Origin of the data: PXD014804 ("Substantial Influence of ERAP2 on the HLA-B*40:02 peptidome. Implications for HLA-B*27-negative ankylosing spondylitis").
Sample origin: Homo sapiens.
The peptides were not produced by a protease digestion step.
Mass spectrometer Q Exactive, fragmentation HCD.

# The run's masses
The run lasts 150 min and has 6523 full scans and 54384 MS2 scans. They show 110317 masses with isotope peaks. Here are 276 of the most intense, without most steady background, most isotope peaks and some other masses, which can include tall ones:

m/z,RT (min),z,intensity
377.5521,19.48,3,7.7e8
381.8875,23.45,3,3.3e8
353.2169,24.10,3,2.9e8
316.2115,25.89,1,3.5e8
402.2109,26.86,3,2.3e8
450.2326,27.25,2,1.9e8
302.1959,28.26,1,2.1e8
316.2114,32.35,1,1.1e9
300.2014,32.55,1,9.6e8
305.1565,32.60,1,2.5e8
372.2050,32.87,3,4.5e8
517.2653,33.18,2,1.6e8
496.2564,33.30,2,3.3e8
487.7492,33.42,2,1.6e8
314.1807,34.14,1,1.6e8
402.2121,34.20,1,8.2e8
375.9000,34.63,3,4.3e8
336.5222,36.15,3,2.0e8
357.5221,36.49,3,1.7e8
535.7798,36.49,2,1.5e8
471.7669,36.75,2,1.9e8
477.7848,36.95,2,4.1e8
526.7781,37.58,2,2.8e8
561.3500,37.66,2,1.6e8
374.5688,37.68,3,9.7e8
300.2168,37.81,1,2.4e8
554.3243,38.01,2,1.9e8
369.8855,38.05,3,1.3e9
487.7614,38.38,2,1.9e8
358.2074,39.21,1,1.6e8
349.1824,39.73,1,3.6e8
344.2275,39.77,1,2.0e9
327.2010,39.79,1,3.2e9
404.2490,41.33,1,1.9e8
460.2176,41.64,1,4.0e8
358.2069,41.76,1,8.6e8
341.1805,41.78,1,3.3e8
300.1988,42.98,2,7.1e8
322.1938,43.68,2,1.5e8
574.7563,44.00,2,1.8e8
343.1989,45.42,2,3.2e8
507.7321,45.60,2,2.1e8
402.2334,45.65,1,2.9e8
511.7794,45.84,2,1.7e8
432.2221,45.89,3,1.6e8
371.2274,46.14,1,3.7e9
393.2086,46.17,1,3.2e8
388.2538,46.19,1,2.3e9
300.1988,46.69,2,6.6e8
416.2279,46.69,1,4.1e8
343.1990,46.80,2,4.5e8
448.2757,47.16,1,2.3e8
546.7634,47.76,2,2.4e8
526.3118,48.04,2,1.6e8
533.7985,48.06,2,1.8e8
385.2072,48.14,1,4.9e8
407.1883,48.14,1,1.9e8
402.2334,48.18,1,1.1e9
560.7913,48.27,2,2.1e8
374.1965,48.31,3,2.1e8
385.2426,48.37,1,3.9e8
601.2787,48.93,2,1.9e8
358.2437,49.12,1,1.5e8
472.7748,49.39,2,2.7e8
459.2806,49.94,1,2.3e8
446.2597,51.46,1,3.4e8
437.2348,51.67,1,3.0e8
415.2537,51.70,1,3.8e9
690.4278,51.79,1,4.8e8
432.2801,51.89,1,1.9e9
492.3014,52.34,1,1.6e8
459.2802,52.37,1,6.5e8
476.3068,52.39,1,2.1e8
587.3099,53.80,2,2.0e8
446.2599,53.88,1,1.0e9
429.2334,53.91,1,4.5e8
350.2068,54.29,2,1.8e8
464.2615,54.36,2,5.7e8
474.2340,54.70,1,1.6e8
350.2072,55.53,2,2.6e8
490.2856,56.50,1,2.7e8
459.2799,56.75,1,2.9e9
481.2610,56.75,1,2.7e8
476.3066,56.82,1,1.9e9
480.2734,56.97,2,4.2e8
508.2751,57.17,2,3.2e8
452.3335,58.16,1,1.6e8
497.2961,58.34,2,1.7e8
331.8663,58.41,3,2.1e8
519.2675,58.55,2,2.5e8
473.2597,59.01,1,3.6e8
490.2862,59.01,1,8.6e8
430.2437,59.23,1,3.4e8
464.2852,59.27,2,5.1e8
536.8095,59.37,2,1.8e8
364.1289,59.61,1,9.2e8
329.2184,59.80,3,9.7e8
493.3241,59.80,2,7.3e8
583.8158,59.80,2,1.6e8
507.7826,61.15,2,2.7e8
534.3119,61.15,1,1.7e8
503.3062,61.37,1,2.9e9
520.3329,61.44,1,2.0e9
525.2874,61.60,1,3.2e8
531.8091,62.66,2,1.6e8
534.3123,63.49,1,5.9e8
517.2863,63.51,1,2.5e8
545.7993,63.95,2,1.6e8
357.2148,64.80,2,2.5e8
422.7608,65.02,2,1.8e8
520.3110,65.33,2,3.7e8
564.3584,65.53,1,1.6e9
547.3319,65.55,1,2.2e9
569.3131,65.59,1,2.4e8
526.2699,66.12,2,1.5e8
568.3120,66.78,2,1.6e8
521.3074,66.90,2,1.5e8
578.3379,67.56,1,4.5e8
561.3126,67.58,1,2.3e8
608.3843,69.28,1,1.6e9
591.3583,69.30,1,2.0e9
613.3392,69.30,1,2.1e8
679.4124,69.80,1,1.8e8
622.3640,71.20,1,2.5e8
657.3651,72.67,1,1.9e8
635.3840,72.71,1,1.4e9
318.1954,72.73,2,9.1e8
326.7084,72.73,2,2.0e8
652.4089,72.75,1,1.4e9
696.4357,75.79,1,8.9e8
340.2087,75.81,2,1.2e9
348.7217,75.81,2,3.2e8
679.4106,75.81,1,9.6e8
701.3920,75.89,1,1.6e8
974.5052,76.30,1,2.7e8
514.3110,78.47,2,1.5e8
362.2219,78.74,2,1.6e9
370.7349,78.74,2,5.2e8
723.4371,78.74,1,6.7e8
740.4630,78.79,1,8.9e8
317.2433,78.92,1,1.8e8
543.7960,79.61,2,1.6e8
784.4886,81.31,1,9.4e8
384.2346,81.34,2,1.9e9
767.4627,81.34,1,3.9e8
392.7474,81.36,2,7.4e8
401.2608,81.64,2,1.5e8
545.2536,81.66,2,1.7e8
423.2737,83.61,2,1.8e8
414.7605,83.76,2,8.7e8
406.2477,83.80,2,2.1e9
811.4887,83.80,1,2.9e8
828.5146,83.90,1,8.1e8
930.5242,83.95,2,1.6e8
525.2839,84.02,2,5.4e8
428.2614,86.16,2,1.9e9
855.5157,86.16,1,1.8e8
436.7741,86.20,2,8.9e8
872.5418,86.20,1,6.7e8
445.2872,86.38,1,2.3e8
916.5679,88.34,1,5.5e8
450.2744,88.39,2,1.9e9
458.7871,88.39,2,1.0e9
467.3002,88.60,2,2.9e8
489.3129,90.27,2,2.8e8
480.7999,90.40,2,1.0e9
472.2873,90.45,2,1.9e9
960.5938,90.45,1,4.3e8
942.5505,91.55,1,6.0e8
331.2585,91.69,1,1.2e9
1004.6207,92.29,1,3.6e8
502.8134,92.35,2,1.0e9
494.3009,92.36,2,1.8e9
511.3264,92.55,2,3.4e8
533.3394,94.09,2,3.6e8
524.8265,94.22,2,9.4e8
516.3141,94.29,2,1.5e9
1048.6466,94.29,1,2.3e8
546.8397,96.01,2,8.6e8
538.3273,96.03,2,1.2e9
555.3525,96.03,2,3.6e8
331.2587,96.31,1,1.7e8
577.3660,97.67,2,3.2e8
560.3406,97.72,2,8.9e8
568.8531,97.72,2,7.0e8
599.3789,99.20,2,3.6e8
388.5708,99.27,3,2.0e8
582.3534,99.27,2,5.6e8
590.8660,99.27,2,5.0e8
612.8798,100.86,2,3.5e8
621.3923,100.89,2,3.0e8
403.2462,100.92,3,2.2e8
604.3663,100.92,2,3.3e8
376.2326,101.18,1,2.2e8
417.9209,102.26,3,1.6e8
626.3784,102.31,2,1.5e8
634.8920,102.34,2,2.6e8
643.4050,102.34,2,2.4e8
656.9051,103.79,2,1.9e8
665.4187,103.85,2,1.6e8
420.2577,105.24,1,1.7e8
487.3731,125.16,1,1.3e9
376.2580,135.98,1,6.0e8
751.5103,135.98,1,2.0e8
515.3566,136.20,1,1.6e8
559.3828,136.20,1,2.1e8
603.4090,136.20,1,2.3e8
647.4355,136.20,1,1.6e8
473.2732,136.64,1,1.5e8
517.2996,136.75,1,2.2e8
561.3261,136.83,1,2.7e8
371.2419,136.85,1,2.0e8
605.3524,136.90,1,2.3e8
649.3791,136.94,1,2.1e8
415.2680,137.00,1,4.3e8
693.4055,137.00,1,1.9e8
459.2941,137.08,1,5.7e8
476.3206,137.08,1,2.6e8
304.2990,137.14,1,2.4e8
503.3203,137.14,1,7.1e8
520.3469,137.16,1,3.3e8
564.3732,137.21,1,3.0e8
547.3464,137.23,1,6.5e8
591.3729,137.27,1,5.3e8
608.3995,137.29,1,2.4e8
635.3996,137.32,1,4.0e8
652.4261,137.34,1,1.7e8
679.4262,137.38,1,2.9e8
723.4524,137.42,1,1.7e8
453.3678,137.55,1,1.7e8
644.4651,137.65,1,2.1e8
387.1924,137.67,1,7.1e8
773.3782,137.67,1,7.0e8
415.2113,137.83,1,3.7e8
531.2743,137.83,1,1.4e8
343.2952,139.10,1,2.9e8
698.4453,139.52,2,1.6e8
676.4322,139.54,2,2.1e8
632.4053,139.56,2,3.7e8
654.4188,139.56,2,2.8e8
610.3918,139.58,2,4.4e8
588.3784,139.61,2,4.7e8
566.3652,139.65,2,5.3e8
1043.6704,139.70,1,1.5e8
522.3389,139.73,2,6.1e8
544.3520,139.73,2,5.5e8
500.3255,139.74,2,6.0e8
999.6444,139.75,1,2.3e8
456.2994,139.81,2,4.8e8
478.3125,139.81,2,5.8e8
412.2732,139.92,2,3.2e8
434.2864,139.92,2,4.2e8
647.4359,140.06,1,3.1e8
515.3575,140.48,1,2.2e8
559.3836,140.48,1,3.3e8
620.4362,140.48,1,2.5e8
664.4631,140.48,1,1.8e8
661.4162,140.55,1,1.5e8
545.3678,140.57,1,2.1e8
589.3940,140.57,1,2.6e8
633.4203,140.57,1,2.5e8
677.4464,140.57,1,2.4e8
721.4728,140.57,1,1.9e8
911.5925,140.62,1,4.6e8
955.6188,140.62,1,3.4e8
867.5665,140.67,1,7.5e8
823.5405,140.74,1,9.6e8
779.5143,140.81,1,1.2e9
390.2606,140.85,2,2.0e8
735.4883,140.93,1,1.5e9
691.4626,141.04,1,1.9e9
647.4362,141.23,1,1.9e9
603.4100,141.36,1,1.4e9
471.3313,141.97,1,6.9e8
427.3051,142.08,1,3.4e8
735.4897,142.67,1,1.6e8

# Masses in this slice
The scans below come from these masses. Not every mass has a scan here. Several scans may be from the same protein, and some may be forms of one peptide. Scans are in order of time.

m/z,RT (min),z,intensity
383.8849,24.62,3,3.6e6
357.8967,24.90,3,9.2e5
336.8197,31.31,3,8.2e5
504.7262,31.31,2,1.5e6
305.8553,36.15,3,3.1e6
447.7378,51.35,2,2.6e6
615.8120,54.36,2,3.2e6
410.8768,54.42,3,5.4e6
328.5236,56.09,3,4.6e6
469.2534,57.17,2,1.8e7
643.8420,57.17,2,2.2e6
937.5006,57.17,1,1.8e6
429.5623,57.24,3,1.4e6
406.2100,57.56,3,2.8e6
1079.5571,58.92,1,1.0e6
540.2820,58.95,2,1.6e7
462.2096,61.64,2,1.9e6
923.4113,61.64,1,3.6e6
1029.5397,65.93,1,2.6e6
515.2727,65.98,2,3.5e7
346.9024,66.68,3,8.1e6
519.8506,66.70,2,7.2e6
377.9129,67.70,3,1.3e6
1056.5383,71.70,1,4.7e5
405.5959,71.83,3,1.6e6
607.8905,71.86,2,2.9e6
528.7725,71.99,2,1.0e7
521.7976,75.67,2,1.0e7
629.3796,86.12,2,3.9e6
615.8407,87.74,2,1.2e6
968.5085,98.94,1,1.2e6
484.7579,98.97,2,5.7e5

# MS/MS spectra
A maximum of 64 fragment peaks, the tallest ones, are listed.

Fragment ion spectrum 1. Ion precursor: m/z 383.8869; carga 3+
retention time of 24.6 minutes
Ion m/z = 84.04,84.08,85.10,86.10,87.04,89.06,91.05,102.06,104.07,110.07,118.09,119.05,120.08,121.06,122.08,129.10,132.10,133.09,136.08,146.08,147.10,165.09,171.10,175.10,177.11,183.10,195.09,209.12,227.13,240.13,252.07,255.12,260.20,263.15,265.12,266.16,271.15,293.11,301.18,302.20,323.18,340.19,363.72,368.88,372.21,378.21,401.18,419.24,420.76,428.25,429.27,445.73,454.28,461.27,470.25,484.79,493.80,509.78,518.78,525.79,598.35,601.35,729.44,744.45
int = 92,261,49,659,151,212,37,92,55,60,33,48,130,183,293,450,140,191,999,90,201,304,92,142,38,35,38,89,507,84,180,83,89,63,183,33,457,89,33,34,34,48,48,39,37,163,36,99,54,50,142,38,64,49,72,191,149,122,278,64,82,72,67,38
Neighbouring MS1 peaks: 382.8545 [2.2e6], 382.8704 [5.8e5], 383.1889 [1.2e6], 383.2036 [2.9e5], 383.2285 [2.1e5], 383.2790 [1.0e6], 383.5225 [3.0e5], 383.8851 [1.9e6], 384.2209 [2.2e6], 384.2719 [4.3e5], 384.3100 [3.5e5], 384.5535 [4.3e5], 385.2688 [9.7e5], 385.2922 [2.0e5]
Suggested sequence: YEKKFGHKL [firm]
From: Meiosis regulator and mRNA stability factor 1 (MARF1, Q9Y4F3)
Assigned peaks: 132.10 y1+, 260.20 y2+, 454.28 y4+, 601.35 y5+, 301.18 y5++, 729.44 y6+, 429.27 y7++, 493.80 y8++, 293.11 b2+, 445.73 b7++, 509.78 b8++, 420.76 y7-NH3++, 484.79 y8-H2O++, 265.12 a2+, 378.21 p-NH3+++, 323.18 internal-GHK, 470.25 internal-KFGH, 84.04 E-H2O immonium, 84.08 K-NH3 immonium, 86.10 L/I immonium, 102.06 E immonium, 110.07 H immonium, 120.08 F immonium, 136.08 Y immonium

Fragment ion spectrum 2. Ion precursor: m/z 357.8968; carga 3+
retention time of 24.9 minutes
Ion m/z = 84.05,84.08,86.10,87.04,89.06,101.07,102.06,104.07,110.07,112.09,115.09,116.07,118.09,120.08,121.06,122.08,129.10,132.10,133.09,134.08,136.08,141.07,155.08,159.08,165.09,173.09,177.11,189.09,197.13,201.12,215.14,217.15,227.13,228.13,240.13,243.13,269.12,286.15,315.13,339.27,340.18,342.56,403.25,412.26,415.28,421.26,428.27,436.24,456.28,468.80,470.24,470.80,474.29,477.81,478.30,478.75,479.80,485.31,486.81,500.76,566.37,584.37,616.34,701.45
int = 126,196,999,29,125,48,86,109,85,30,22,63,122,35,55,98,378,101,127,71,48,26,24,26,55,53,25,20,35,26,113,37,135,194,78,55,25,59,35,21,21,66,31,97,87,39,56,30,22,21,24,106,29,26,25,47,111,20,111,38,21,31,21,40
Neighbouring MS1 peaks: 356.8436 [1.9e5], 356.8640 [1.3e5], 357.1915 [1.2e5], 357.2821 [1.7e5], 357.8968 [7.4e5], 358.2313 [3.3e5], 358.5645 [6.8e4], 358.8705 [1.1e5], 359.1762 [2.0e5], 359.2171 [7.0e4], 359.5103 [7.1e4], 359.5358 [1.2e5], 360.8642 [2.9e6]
Suggested sequence: LEKKVEKVV [firm]
From: Heat shock protein HSP 90-alpha (HSP90AA1, P07900)
Assigned peaks: 118.09 y1+, 217.15 y2+, 474.29 y4+, 701.45 y6+, 415.28 y7++, 479.80 y8++, 243.13 b2+, 428.27 b7++, 477.81 b8++, 456.28 y4-H2O+, 470.80 y8-H2O++, 177.11 b3-H2O++, 468.80 b8-H2O++, 215.14 a2+, 485.31 internal-EKKV, 84.05 E-H2O immonium, 84.08 K-NH3 immonium, 86.10 L/I immonium, 102.06 E immonium

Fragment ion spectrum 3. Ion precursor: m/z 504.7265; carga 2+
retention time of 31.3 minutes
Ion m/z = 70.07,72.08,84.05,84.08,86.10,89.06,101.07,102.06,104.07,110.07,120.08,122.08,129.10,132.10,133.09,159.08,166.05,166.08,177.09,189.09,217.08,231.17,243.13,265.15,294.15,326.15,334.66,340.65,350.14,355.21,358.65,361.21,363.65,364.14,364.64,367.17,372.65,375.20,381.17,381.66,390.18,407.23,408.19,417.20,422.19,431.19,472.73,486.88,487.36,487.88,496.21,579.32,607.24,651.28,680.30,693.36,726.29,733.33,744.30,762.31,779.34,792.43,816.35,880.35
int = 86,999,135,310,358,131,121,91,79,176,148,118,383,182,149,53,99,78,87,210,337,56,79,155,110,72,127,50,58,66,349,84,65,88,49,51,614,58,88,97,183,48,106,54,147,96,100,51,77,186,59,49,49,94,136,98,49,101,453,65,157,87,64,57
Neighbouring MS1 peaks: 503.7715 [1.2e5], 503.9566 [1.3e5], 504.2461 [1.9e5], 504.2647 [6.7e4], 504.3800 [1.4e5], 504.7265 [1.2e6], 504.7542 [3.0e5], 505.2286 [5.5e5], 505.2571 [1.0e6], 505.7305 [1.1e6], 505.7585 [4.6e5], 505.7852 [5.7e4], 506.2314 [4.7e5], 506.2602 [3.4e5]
Suggested sequence: KDM[Oxidation]ESHVF [firm]
From: Mediator of RNA polymerase II transcription subunit 15 (MED15, Q96RN5)
Assigned peaks: 166.08 y1+, 265.15 y2+, 880.35 y7+, 607.24 b5+, 744.30 b6+, 372.65 b6++, 422.19 b7++, 816.35 y7-CH4SO+, 680.30 b6-CH4SO+, 726.29 b6-H2O+, 363.65 b6-H2O++, 364.14 b6-NH3++, 472.73 p-CH4SO++, 496.21 p-NH3++, 72.08 V immonium, 84.05 E-H2O immonium, 84.08 K-NH3 immonium, 102.06 E immonium, 110.07 H immonium, 120.08 F immonium

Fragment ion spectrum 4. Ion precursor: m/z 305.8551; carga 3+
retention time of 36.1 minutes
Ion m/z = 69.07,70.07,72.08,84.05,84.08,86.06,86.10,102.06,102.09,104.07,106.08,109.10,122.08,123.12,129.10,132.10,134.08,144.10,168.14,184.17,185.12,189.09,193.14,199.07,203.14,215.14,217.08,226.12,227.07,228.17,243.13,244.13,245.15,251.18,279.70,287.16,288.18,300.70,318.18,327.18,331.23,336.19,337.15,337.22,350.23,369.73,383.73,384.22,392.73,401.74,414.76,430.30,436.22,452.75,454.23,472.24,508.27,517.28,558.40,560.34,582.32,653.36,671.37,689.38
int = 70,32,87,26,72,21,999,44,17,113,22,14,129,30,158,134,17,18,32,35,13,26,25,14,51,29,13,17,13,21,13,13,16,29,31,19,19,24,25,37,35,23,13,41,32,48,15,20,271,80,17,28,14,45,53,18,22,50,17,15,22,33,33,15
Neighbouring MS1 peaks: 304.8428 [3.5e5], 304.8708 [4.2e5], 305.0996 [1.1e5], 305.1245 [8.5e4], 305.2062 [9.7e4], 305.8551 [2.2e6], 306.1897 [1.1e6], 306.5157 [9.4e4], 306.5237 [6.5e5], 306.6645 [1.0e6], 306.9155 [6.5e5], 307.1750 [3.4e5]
Suggested sequence: IEDKVKAL [fair] / LEDKVKAL [speculative]
Leucine and isoleucine cannot be told apart here.
From: Phosphatidylinositol 3,4,5-trisphosphate 5-phosphatase 1 (INPP5D, Q92835) (or a close relative)
Assigned peaks (top candidate): 132.10 y1+, 203.14 y2+, 331.23 y3+, 430.30 y4+, 558.40 y5+, 279.70 y5++, 337.22 y6++, 401.74 y7++, 243.13 b2+, 392.73 b7++, 383.73 b7-H2O++, 384.22 b7-NH3++, 215.14 a2+, 228.17 internal-KV, 244.13 internal-DK, 472.24 internal-EDKV, 72.08 V immonium, 84.05 E-H2O immonium, 84.08 K-NH3 immonium, 86.10 L/I immonium, 102.06 E immonium

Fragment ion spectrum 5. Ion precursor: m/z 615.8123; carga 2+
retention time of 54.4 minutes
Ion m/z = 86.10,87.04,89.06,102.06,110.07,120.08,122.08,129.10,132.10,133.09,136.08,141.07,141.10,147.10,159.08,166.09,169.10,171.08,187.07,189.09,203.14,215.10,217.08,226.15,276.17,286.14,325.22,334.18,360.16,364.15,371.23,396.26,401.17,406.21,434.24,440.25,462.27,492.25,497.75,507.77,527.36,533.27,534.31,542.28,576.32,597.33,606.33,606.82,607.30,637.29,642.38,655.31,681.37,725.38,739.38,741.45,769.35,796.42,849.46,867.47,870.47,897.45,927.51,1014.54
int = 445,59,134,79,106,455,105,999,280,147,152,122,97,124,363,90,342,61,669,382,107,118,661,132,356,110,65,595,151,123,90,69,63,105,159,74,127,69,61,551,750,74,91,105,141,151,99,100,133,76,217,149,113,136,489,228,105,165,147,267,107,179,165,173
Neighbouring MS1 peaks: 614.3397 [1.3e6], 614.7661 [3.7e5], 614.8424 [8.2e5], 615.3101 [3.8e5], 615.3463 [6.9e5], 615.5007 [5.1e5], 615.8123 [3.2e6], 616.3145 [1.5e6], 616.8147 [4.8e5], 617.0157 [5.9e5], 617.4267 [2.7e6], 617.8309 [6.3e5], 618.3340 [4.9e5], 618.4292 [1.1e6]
Suggested sequence: SEFKYNKPAF [firm]
From: Ubiquitin-conjugating enzyme E2 T (UBE2T, Q9NPD8)
Assigned peaks: 166.09 y1+, 334.18 y3+, 462.27 y4+, 576.32 y5+, 739.38 y6+, 867.47 y7+, 434.24 y7++, 1014.54 y8+, 507.77 y8++, 217.08 b2+, 364.15 b3+, 492.25 b4+, 655.31 b5+, 769.35 b6+, 897.45 b7+, 497.75 b8++, 533.27 b9++, 637.29 b5-H2O+, 189.09 a2+, 607.30 p-NH3++, 406.21 internal-KYN, 534.31 internal-KYNK, 102.06 E immonium, 120.08 F immonium, 136.08 Y immonium

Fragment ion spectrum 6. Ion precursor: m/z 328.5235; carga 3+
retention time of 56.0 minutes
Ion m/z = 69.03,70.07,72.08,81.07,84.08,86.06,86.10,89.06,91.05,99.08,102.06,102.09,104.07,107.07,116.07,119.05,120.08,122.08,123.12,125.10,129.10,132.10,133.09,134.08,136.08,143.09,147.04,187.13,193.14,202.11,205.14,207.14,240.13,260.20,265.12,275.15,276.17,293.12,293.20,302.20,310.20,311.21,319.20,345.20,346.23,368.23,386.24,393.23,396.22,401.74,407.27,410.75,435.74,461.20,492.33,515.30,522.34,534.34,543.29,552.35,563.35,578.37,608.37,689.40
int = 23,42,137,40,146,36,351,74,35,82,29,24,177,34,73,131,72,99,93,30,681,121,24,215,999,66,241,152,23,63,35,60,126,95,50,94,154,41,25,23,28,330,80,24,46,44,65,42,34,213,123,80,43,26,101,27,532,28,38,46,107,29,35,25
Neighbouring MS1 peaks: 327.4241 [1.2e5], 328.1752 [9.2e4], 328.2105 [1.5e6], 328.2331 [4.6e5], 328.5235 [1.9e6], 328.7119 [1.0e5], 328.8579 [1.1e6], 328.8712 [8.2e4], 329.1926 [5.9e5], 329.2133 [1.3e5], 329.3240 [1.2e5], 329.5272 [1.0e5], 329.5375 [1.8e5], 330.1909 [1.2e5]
Suggested sequence: YEKGVFKL [firm]
From: Ubiquitin-conjugating enzyme E2 T (UBE2T, Q9NPD8)
Assigned peaks: 132.10 y1+, 260.20 y2+, 407.27 y3+, 563.35 y5+, 346.23 y6++, 410.75 y7++, 401.74 y7-H2O++, 461.20 b4-NH3+, 265.12 a2+, 72.08 V immonium, 84.08 K-NH3 immonium, 86.10 L/I immonium, 102.06 E immonium, 120.08 F immonium, 136.08 Y immonium

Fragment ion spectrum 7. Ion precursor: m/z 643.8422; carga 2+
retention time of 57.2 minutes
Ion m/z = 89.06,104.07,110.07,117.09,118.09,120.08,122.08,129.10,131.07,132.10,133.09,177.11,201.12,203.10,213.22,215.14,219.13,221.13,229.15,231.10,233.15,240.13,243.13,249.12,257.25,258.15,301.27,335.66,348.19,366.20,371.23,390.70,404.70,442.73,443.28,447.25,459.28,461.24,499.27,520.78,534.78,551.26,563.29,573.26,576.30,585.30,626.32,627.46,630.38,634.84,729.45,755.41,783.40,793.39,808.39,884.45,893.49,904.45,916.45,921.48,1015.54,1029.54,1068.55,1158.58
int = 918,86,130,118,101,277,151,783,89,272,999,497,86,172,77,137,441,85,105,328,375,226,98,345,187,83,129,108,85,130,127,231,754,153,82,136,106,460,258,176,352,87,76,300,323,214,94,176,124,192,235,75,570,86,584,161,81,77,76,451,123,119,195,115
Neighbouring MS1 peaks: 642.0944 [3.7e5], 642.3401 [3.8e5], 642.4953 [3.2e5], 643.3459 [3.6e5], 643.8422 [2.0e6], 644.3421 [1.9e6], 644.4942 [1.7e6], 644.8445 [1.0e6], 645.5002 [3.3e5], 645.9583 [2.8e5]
Suggested sequence: KEIENGHIFTV [firm]
From: Cullin-3 (CUL3, Q13618)
Assigned peaks: 118.09 y1+, 219.13 y2+, 366.20 y3+, 916.45 y8+, 1029.54 y9+, 1158.58 y10+, 258.15 b2+, 371.23 b3+, 808.39 b7+, 404.70 b7++, 921.48 b8+, 461.24 b8++, 1068.55 b9+, 534.78 b9++, 585.30 b10++, 201.12 y2-H2O+, 348.19 y3-H2O+, 240.13 b2-H2O+, 904.45 b8-NH3+, 576.30 b10-H2O++, 893.49 a8+, 634.84 p-H2O++, 499.27 internal-HIFT, 110.07 H immonium, 120.08 F immonium

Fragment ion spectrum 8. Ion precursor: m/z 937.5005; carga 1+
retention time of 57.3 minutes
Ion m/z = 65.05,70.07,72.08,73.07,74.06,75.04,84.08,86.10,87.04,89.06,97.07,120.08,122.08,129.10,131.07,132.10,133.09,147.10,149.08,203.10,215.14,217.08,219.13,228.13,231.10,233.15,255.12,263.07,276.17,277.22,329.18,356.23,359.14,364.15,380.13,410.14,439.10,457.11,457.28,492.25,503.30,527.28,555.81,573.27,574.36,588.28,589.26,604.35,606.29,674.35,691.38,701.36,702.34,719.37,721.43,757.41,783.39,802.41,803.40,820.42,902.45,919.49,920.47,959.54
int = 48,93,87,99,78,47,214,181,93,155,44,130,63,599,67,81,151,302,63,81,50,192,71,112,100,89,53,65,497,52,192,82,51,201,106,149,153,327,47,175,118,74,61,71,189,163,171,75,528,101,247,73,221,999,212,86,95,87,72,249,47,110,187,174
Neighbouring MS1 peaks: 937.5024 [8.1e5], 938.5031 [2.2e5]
Suggested sequence: SEFKNITV [firm]
From: U5 small nuclear ribonucleoprotein 200 kDa helicase (SNRNP200, O75643)
Assigned peaks: 219.13 y2+, 574.36 y5+, 721.43 y6+, 217.08 b2+, 364.15 b3+, 492.25 b4+, 606.29 b5+, 719.37 b6+, 820.42 b7+, 588.28 b5-H2O+, 589.26 b5-NH3+, 701.36 b6-H2O+, 702.34 b6-NH3+, 802.41 b7-H2O+, 803.40 b7-NH3+, 691.38 a6+, 919.49 p-H2O+, 920.47 p-NH3+, 215.14 internal-IT, 228.13 internal-NI, 276.17 internal-FK, 329.18 internal-NIT, 356.23 internal-KNI, 457.28 internal-KNIT, 503.30 internal-FKNI, 72.08 V immonium, 74.06 T immonium, 84.08 K-NH3 immonium, 86.10 L/I immonium, 120.08 F immonium

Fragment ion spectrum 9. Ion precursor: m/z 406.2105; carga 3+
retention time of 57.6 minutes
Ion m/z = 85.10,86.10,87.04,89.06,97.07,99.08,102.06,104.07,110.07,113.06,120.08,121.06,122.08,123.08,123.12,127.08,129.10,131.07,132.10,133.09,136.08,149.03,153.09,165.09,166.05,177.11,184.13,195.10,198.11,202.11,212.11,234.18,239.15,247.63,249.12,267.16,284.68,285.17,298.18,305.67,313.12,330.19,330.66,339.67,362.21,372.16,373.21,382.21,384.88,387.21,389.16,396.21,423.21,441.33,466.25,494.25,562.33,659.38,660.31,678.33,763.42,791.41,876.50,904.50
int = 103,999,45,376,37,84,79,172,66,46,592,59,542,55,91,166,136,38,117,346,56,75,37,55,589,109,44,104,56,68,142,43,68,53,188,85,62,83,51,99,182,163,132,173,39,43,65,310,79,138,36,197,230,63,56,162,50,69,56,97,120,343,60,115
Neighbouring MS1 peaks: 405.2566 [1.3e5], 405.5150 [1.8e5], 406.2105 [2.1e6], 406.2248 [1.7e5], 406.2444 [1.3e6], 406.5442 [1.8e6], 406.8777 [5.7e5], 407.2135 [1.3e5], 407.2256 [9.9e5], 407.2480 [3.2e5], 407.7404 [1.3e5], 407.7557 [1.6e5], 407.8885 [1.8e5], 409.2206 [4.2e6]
Suggested sequence: REHAPSIIFM[Oxidation] [firm]
From: 26S proteasome regulatory subunit 8 (PSMC5, P62195)
Assigned peaks: 166.05 y1+, 313.12 y2+, 423.21 b3+, 212.11 b3++, 494.25 b4+, 247.63 b4++, 678.33 b6+, 339.67 b6++, 791.41 b7+, 396.21 b7++, 904.50 b8+, 249.12 y2-CH4SO+, 362.21 y3-CH4SO+, 659.38 y6-CH4SO+, 330.66 b6-H2O++, 387.21 b7-H2O++, 466.25 a4+, 763.42 a7+, 876.50 a8+, 384.88 p-CH4SO+++, 298.18 internal-PSI, 86.10 L/I immonium, 102.06 E immonium, 110.07 H immonium, 120.08 F immonium

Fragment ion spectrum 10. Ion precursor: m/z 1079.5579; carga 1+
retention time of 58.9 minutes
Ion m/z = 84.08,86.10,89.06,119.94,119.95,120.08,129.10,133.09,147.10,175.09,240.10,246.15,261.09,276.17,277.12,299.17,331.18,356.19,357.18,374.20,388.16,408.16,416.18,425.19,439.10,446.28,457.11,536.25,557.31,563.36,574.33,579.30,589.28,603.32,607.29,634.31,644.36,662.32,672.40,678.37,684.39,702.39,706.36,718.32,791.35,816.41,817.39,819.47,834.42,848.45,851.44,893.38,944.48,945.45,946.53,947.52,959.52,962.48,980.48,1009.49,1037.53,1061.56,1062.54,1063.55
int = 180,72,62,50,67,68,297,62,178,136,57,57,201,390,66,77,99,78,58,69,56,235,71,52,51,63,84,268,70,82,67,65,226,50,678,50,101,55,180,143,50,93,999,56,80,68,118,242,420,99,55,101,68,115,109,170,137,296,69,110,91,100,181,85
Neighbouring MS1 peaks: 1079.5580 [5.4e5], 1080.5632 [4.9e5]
Suggested sequence: MEFKAVQQV [firm]
From: Proteasome maturation protein (POMP, Q9Y244)
Assigned peaks: 246.15 y2+, 374.20 y3+, 672.40 y6+, 819.47 y7+, 261.09 b2+, 408.16 b3+, 536.25 b4+, 607.29 b5+, 706.36 b6+, 834.42 b7+, 962.48 b8+, 356.19 y3-H2O+, 589.28 b5-H2O+, 816.41 b7-H2O+, 817.39 b7-NH3+, 944.48 b8-H2O+, 945.45 b8-NH3+, 579.30 a5+, 678.37 a6+, 1062.54 p-NH3+, 276.17 internal-FK, 277.12 internal-EF, 299.17 internal-AVQ, 446.28 internal-FKAV, 84.08 K-NH3 immonium, 120.08 F immonium

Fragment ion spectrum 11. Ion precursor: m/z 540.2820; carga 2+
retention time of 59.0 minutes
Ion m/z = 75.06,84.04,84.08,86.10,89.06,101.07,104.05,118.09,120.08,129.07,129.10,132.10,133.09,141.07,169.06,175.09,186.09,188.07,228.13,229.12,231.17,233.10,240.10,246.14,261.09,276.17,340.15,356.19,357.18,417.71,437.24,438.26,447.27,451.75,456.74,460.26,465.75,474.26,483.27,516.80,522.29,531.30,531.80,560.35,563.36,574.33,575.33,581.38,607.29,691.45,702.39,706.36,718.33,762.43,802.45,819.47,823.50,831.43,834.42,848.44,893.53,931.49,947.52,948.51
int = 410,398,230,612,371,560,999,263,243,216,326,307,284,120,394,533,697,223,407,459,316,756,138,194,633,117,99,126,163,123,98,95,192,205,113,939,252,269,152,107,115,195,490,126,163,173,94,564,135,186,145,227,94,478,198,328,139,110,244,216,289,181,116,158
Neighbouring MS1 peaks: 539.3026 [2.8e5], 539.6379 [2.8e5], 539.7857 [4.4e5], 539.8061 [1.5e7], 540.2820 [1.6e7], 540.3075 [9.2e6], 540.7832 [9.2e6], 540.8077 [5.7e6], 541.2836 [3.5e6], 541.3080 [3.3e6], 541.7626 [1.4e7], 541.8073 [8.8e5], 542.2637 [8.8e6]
Same neutral mass as scan 10, at another charge and at about the same time. Recurring here: scan 10's b2+, b5+, b6+, b7+, y2+ and y7+.
Suggested sequence: MEFKAVQQV [firm]
From: Proteasome maturation protein (POMP, Q9Y244)
Assigned peaks: 118.09 y1+, 246.14 y2+, 819.47 y7+, 948.51 y8+, 261.09 b2+, 607.29 b5+, 706.36 b6+, 834.42 b7+, 417.71 b7++, 228.13 y2-H2O+, 229.12 y2-NH3+, 356.19 y3-H2O+, 357.18 y3-NH3+, 802.45 y7-NH3+, 931.49 y8-NH3+, 233.10 a2+, 84.04 E-H2O immonium, 84.08 K-NH3 immonium, 101.07 Q immonium, 104.05 M immonium, 120.08 F immonium

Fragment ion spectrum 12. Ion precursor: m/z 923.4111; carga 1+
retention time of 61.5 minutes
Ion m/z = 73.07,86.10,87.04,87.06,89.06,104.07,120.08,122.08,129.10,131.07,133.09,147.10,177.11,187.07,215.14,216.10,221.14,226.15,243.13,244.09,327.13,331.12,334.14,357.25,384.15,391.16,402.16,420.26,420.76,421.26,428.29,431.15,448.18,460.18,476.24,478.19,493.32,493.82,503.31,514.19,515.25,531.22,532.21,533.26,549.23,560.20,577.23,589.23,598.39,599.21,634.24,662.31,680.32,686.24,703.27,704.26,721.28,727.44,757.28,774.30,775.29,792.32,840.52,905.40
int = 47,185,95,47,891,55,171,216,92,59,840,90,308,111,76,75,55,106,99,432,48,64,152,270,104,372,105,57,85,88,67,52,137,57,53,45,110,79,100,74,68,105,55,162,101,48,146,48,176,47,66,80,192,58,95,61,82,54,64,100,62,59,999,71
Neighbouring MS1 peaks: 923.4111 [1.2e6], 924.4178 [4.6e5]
Suggested sequence: NEFGEGSAL [firm]
From: Zinc-regulated GTPase metalloprotein activator 1A (ZNG1A, Q9BRT8) (or a close relative)
Assigned peaks: 476.24 y5+, 533.26 y6+, 680.32 y7+, 244.09 b2+, 391.16 b3+, 448.18 b4+, 577.23 b5+, 634.24 b6+, 721.28 b7+, 792.32 b8+, 515.25 y6-H2O+, 662.31 y7-H2O+, 431.15 b4-NH3+, 560.20 b5-NH3+, 703.27 b7-H2O+, 704.26 b7-NH3+, 774.30 b8-H2O+, 775.29 b8-NH3+, 87.06 a1+, 216.10 a2+, 549.23 a5+, 905.40 p-H2O+, 331.12 internal-GEGS, 334.14 internal-EFG, 86.10 L/I immonium, 120.08 F immonium

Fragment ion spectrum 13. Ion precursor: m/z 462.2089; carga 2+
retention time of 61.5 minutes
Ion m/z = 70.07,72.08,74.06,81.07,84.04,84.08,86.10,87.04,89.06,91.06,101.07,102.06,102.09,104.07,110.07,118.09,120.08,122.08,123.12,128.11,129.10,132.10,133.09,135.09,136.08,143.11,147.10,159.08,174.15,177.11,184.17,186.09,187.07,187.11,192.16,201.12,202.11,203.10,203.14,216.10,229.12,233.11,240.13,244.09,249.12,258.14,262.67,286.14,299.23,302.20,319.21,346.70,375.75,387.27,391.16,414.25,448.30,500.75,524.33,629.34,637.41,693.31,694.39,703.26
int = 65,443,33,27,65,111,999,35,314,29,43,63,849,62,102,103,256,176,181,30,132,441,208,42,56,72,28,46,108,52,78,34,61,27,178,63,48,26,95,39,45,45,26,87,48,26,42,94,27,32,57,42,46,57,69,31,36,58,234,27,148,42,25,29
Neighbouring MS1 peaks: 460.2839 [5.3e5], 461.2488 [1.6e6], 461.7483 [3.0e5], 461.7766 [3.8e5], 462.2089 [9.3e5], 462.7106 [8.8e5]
Suggested sequence: NEFGEGSAL [good]
From: Zinc-regulated GTPase metalloprotein activator 1A (ZNG1A, Q9BRT8) (or a close relative)
Assigned peaks: 132.10 y1+, 203.14 y2+, 244.09 b2+, 391.16 b3+, 703.26 b7-H2O+, 216.10 a2+, 84.04 E-H2O immonium, 86.10 L/I immonium, 102.06 E immonium, 120.08 F immonium

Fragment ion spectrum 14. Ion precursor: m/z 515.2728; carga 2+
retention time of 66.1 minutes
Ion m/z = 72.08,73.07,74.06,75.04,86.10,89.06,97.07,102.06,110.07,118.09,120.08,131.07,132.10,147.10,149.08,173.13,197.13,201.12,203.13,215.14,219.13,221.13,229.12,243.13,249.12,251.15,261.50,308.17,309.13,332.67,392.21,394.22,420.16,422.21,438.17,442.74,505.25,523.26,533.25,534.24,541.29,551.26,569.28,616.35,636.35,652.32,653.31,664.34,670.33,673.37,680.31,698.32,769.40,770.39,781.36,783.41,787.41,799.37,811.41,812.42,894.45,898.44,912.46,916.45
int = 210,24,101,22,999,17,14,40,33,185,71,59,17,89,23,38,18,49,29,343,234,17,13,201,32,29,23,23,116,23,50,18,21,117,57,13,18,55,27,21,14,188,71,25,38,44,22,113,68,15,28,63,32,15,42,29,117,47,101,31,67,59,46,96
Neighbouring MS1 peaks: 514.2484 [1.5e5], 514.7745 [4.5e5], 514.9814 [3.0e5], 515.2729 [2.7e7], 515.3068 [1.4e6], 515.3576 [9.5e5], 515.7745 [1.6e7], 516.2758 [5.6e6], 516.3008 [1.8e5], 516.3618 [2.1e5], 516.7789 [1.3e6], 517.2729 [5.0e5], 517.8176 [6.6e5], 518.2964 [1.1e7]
Compared with scan 7, the neutral mass is about 257.14 Da lighter. The peaks in common include that scan's y1+, y2+ and y8+. Moved by the same mass, divided by the ion's charge: that scan's b7+ to 551.26 (b5+ here), b8+ to 664.34 (b6+ here), b8++ to 332.67 (b6++ here), b9+ to 811.41 (b7+ here).
Suggested sequence: IENGHIFTV [firm]
From: Cullin-3 (CUL3, Q13618)
Assigned peaks: 118.09 y1+, 219.13 y2+, 616.35 y5+, 673.37 y6+, 787.41 y7+, 916.45 y8+, 243.13 b2+, 551.26 b5+, 664.34 b6+, 332.67 b6++, 811.41 b7+, 912.46 b8+, 201.12 y2-H2O+, 769.40 y7-H2O+, 770.39 y7-NH3+, 898.44 y8-H2O+, 533.25 b5-H2O+, 534.24 b5-NH3+, 894.45 b8-H2O+, 215.14 a2+, 523.26 a5+, 783.41 a7+, 221.13 internal-FT-CO, 249.12 internal-FT, 251.15 internal-HI, 308.17 internal-GHI, 309.13 internal-NGH, 422.21 internal-NGHI, 438.17 internal-ENGH, 72.08 V immonium, 74.06 T immonium, 86.10 L/I immonium, 102.06 E immonium, 110.07 H immonium, 120.08 F immonium

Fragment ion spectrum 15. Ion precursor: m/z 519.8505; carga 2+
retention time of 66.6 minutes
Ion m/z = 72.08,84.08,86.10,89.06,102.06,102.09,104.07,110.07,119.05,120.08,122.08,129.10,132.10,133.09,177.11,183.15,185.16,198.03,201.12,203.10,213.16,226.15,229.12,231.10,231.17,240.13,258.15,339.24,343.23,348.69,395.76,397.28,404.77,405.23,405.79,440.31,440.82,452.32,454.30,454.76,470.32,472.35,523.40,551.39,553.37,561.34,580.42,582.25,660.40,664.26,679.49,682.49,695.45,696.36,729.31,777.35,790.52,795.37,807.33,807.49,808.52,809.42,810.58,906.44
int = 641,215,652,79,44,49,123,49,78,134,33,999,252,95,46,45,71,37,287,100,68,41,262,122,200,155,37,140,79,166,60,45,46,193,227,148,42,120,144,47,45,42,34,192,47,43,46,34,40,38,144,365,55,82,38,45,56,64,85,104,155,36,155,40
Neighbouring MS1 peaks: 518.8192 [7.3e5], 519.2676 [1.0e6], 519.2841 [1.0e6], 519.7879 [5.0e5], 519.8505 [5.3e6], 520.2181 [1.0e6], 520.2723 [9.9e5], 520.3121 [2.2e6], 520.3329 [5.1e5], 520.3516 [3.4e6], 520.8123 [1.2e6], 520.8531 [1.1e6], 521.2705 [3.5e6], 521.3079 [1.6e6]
Suggested sequence: VEKPLKLVL [firm]
From: Bromodomain-containing protein 7 (BRD7, Q9NPI1)
Assigned peaks: 132.10 y1+, 231.17 y2+, 472.35 y4+, 682.49 y6+, 810.58 y7+, 405.79 y7++, 470.32 y8++, 229.12 b2+, 695.45 b6+, 808.52 b7+, 404.77 b7++, 454.30 b8++, 213.16 y2-H2O+, 397.28 y7-NH3++, 790.52 b7-H2O+, 395.76 b7-H2O++, 201.12 a2+, 226.15 internal-KP, 240.13 internal-EK-H2O, 258.15 internal-EK, 339.24 internal-KPL, 452.32 internal-PLKL, 551.39 internal-PLKLV, 72.08 V immonium, 84.08 K-NH3 immonium, 86.10 L/I immonium, 102.06 E immonium

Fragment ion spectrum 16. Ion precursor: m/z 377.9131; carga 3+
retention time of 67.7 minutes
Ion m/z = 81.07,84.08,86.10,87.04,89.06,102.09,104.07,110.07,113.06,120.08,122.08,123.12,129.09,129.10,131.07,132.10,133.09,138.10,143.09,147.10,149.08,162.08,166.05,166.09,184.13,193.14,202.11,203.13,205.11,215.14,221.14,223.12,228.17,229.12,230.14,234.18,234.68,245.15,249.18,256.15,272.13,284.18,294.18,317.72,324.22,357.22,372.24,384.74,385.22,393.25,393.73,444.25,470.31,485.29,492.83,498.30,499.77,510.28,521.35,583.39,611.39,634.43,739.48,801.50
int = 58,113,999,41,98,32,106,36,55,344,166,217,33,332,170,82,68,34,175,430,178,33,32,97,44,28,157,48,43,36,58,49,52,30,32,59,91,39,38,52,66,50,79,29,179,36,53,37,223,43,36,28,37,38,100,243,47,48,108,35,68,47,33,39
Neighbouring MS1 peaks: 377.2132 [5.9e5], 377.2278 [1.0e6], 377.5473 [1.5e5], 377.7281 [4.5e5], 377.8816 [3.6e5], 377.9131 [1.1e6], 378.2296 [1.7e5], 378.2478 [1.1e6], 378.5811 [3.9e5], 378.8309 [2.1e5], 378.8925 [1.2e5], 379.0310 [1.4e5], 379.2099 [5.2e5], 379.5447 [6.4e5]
Suggested sequence: RDLLIKVKF [firm]
From: GPI alpha-1,4-mannosyltransferase I, stabilizing subunit (PIGX, Q8TBF5)
Assigned peaks: 166.09 y1+, 294.18 y2+, 393.25 y3+, 521.35 y4+, 634.43 y5+, 317.72 y5++, 272.13 b2+, 385.22 b3+, 498.30 b4+, 611.39 b5+, 739.48 b6+, 357.22 a3+, 470.31 a4+, 583.39 a5+, 372.24 p-NH3+++, 84.08 K-NH3 immonium, 86.10 L/I immonium, 120.08 F immonium

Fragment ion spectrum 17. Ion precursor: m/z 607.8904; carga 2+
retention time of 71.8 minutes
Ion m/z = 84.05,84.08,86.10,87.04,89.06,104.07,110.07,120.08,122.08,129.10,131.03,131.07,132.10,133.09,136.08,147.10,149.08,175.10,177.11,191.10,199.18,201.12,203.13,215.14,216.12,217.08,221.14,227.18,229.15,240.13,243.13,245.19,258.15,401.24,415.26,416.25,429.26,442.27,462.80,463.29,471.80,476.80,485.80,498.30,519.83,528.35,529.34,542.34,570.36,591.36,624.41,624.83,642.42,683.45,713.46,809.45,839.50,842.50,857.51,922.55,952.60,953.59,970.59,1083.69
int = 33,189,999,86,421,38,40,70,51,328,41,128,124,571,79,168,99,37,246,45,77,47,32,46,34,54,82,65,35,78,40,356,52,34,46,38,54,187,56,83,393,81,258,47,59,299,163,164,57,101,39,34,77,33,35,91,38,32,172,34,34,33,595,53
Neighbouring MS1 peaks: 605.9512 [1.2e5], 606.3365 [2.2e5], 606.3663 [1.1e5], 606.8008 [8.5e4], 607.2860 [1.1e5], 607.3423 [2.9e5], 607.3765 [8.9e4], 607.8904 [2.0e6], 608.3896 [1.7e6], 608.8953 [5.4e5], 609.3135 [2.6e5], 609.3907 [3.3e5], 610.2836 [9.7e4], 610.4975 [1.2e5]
Suggested sequence: KEAIKSSLIIL [firm]
From: Proteasome subunit alpha type-5 (PSMA5, P28066)
Assigned peaks: 132.10 y1+, 245.19 y2+, 258.15 b2+, 442.27 b4+, 570.36 b5+, 857.51 b8+, 429.26 b8++, 970.59 b9+, 485.80 b9++, 1083.69 b10+, 542.34 b10++, 227.18 y2-H2O+, 240.13 b2-H2O+, 839.50 b8-H2O+, 476.80 b9-H2O++, 201.12 internal-SL, 401.24 internal-SSLI, 416.25 internal-IKSS, 84.05 E-H2O immonium, 84.08 K-NH3 immonium, 86.10 L/I immonium

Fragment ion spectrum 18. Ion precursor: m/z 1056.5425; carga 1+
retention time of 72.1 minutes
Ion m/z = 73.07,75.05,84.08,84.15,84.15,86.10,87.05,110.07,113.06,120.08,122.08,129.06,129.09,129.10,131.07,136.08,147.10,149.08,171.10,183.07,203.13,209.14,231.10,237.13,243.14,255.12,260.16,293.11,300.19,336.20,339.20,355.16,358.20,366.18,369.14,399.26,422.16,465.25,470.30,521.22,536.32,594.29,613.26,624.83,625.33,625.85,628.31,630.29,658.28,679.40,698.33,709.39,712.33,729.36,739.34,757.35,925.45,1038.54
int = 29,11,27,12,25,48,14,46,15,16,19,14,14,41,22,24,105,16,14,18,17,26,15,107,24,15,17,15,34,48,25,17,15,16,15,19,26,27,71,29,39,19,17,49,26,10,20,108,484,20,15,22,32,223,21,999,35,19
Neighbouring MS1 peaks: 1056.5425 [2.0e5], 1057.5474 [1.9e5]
Suggested sequence: YEEVHVPAL [good]
From: U5 small nuclear ribonucleoprotein 200 kDa helicase (SNRNP200, O75643)
Assigned peaks: 300.19 y3+, 399.26 y4+, 536.32 y5+, 293.11 b2+, 422.16 b3+, 521.22 b4+, 658.28 b5+, 757.35 b6+, 925.45 b8+, 739.34 b6-H2O+, 630.29 a5+, 729.36 a6+, 209.14 internal-VH-CO, 237.13 internal-VH, 336.20 internal-VHV, 366.18 internal-EVH, 465.25 internal-EVHV, 86.10 L/I immonium, 110.07 H immonium, 136.08 Y immonium

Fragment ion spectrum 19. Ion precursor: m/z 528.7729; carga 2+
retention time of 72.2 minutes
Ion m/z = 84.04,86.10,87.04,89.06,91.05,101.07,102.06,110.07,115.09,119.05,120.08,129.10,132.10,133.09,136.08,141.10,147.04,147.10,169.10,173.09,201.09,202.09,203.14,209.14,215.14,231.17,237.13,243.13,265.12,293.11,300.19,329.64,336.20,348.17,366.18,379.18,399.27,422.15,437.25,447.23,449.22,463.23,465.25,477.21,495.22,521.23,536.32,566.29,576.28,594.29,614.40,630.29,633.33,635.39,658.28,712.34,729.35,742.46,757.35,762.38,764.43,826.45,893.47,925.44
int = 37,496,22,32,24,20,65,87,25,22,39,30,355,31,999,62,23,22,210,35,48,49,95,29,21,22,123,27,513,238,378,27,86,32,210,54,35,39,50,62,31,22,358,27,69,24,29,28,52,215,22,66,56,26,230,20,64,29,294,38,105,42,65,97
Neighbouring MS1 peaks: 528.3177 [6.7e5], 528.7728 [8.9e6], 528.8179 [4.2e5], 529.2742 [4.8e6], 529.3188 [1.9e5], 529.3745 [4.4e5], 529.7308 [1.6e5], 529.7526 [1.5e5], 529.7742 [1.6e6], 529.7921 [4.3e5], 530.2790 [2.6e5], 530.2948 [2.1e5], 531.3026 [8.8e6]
Same neutral mass as scan 18, at another charge and at about the same time. Recurring here: scan 18's b2+, b3+, b4+, b5+, b6+, b8+, y3+ and y5+.
Suggested sequence: YEEVHVPAL [firm]
From: U5 small nuclear ribonucleoprotein 200 kDa helicase (SNRNP200, O75643)
Assigned peaks: 132.10 y1+, 203.14 y2+, 300.19 y3+, 536.32 y5+, 635.39 y6+, 764.43 y7+, 893.47 y8+, 293.11 b2+, 422.15 b3+, 521.23 b4+, 658.28 b5+, 329.64 b5++, 757.35 b6+, 379.18 b6++, 925.44 b8+, 463.23 b8++, 265.12 a2+, 630.29 a5+, 729.35 a6+, 141.10 internal-PA-CO, 169.10 internal-PA, 209.14 internal-VH-CO, 237.13 internal-VH, 336.20 internal-VHV, 348.17 internal-EVH-H2O, 366.18 internal-EVH, 465.25 internal-EVHV, 495.22 internal-EEVH, 84.04 E-H2O immonium, 86.10 L/I immonium, 102.06 E immonium, 110.07 H immonium, 136.08 Y immonium

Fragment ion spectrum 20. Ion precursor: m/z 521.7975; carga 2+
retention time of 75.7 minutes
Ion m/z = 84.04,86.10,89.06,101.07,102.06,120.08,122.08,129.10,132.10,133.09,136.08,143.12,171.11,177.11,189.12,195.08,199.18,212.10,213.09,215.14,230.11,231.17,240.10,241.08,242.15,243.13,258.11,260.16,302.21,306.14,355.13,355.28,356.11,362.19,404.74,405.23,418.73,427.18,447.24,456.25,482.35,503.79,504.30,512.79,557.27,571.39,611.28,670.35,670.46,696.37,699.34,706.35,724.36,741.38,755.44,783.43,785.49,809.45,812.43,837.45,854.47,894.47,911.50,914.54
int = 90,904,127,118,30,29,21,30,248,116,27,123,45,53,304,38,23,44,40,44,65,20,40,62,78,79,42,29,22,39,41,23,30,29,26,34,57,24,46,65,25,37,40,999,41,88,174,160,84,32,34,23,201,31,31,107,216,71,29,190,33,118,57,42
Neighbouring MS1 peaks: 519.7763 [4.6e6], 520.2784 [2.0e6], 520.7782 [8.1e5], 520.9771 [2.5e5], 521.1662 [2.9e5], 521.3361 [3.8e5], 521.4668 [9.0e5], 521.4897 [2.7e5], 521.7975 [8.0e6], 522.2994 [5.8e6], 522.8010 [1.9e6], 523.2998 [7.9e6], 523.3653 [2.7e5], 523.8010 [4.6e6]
Suggested sequence: QEDVRLIGL [firm]
From: U5 small nuclear ribonucleoprotein 200 kDa helicase (SNRNP200, O75643)
Assigned peaks: 132.10 y1+, 189.12 y2+, 302.21 y3+, 571.39 y5+, 670.46 y6+, 785.49 y7+, 914.54 y8+, 258.11 b2+, 854.47 b7+, 911.50 b8+, 456.25 b8++, 171.11 y2-H2O+, 240.10 b2-H2O+, 241.08 b2-NH3+, 355.13 b3-H2O+, 356.11 b3-NH3+, 611.28 b5-NH3+, 306.14 b5-NH3++, 724.36 b6-NH3+, 362.19 b6-H2O++, 837.45 b7-NH3+, 418.73 b7-H2O++, 894.47 b8-NH3+, 447.24 b8-H2O++, 101.07 a1+, 230.11 a2+, 512.79 p-H2O++, 482.35 internal-VRLI, 84.04 E-H2O immonium, 86.10 L/I immonium, 102.06 E immonium

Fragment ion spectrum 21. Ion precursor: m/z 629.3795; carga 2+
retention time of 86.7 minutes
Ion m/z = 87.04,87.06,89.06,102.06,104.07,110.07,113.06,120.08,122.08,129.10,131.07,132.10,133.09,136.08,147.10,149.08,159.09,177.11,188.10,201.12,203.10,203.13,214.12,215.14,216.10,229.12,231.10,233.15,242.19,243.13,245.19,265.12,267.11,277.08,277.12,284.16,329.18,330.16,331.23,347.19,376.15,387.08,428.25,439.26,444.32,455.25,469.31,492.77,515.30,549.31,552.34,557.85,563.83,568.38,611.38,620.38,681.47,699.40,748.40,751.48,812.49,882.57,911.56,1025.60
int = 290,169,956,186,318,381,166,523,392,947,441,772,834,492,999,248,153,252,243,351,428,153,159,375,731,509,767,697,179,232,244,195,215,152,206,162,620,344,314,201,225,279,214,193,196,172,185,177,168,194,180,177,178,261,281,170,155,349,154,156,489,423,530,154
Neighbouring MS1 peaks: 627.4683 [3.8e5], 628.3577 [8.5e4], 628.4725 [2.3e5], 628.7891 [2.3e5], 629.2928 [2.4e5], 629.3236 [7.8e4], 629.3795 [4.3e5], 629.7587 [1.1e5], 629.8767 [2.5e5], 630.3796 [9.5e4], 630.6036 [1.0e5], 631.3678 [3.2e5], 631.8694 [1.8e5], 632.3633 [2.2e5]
Suggested sequence: TEIKNLLVNTL [good]
From: Sortilin-related receptor (SORL1, Q92673)
Assigned peaks: 132.10 y1+, 233.15 y2+, 347.19 y3+, 231.10 b2+, 699.40 b6+, 812.49 b7+, 911.56 b8+, 1025.60 b9+, 563.83 b10++, 215.14 y2-H2O+, 329.18 y3-H2O+, 330.16 y3-NH3+, 428.25 y4-H2O+, 455.25 b4-NH3+, 203.10 a2+, 469.31 internal-IKNL, 87.06 N immonium, 102.06 E immonium

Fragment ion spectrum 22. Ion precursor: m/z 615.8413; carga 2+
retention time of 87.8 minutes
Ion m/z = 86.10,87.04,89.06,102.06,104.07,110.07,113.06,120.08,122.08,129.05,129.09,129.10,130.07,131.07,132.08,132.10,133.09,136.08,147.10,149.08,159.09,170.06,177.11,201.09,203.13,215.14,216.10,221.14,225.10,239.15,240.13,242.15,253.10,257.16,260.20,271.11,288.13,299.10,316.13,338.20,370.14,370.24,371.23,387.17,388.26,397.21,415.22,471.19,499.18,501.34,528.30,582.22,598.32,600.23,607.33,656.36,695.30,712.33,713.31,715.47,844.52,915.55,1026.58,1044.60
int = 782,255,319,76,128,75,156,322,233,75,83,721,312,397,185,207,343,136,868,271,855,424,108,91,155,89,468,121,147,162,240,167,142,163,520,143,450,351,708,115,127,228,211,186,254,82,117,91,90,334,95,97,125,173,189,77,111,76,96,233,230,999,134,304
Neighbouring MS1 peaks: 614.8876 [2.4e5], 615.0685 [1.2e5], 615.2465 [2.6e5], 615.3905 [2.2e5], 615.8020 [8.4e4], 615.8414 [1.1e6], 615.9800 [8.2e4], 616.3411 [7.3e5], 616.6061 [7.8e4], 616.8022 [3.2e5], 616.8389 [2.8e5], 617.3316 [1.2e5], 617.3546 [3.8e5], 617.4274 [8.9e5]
Suggested sequence: WEAETIIQKI [firm]
From: Phosphatidylinositol 3,4,5-trisphosphate 5-phosphatase 1 (INPP5D, Q92835)
Assigned peaks: 132.10 y1+, 260.20 y2+, 388.26 y3+, 501.34 y4+, 715.47 y6+, 844.52 y7+, 915.55 y8+, 1044.60 y9+, 316.13 b2+, 387.17 b3+, 370.24 y3-H2O+, 371.23 y3-NH3+, 1026.58 y9-H2O+, 712.33 b6-H2O+, 288.13 a2+, 607.33 p-NH3++, 201.09 internal-EA, 215.14 internal-TI, 242.15 internal-IQ, 257.16 internal-QK, 415.22 internal-AETI, 86.10 L/I immonium, 102.06 E immonium, 159.09 W immonium

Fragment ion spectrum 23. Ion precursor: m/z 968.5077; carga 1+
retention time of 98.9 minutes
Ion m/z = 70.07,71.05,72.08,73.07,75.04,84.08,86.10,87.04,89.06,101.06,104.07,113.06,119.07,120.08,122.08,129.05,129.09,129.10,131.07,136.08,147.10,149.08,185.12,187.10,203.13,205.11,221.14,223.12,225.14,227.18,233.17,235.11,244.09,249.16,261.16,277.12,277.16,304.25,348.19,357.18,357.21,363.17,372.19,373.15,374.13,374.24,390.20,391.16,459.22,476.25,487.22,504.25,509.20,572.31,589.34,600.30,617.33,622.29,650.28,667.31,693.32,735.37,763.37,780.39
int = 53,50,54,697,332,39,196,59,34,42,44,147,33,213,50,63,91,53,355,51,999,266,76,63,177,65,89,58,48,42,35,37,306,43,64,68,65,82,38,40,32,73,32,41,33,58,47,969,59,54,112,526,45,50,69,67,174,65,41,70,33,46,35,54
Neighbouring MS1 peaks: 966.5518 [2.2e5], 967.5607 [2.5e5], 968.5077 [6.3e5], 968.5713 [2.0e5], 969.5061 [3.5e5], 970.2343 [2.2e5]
Suggested sequence: NEFILYAV [good]
From: Sortilin-related receptor (SORL1, Q92673)
Assigned peaks: 244.09 b2+, 391.16 b3+, 504.25 b4+, 617.33 b5+, 780.39 b6+, 487.22 b4-NH3+, 600.30 b5-NH3+, 763.37 b6-NH3+, 363.17 a3+, 476.25 a4+, 589.34 a5+, 348.19 internal-LYA, 374.24 internal-FIL, 72.08 V immonium, 86.10 L/I immonium, 120.08 F immonium, 136.08 Y immonium

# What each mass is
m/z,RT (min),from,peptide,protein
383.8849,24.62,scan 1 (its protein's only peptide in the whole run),YEKKFGHKL,MARF1 (rests on one peptide)
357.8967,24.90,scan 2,LEKKVEKVV,HSP90AA1
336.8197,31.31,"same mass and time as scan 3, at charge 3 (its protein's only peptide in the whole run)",KDM[Oxidation]ESHVF,MED15 (rests on one peptide)
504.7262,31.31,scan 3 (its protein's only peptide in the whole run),KDM[Oxidation]ESHVF,MED15 (rests on one peptide)
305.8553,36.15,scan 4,IEDKVKAL (I or L uncertain),INPP5D (or a close relative)
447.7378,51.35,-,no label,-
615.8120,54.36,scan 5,SEFKYNKPAF,UBE2T
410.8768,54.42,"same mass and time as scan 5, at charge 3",SEFKYNKPAF,UBE2T
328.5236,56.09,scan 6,YEKGVFKL,UBE2T
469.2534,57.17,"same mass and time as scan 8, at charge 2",SEFKNITV,SNRNP200
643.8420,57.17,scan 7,KEIENGHIFTV,CUL3
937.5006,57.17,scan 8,SEFKNITV,SNRNP200
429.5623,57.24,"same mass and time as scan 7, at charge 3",KEIENGHIFTV,CUL3
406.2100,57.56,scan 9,REHAPSIIFM[Oxidation],PSMC5
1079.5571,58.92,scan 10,MEFKAVQQV,POMP
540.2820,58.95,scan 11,MEFKAVQQV,POMP
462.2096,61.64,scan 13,NEFGEGSAL,ZNG1A (or a close relative)
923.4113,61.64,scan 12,NEFGEGSAL,ZNG1A (or a close relative)
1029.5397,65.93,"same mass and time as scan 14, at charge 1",IENGHIFTV,CUL3
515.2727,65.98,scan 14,IENGHIFTV,CUL3
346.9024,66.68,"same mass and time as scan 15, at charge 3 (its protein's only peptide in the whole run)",VEKPLKLVL,BRD7 (rests on one peptide)
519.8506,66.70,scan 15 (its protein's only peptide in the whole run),VEKPLKLVL,BRD7 (rests on one peptide)
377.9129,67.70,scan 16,RDLLIKVKF,PIGX
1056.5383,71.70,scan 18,YEEVHVPAL,SNRNP200
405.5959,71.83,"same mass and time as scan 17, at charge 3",KEAIKSSLIIL,PSMA5
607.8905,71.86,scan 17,KEAIKSSLIIL,PSMA5
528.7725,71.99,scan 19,YEEVHVPAL,SNRNP200
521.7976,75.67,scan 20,QEDVRLIGL,SNRNP200
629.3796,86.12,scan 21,TEIKNLLVNTL,SORL1
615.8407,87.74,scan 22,WEAETIIQKI,INPP5D
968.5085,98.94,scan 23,NEFILYAV,SORL1
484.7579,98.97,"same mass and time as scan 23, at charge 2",NEFILYAV,SORL1

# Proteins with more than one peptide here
- Scans 4 and 22: 2 peptides of Phosphatidylinositol 3,4,5-trisphosphate 5-phosphatase 1 (INPP5D, Q92835). These scans cover residues 275-282 and 597-606 of its 1189 residues. 1 of the peptides could also come from a close relative.
- Scans 5 and 6: 2 peptides of Ubiquitin-conjugating enzyme E2 T (UBE2T, Q9NPD8). These scans cover residues 46-53 and 130-139 of its 197 residues.
- Scans 7 and 14: 2 peptides of Cullin-3 (CUL3, Q13618). These scans cover residues 651-661 of its 768 residues.
- Scans 8, 18, 19 and 20: 3 peptides of U5 small nuclear ribonucleoprotein 200 kDa helicase (SNRNP200, O75643). These scans cover residues 442-450, 643-651 and 1022-1029 of its 2136 residues.
- Scans 21 and 23: 2 peptides of Sortilin-related receptor (SORL1, Q92673). These scans cover residues 758-765 and 1708-1718 of its 2214 residues.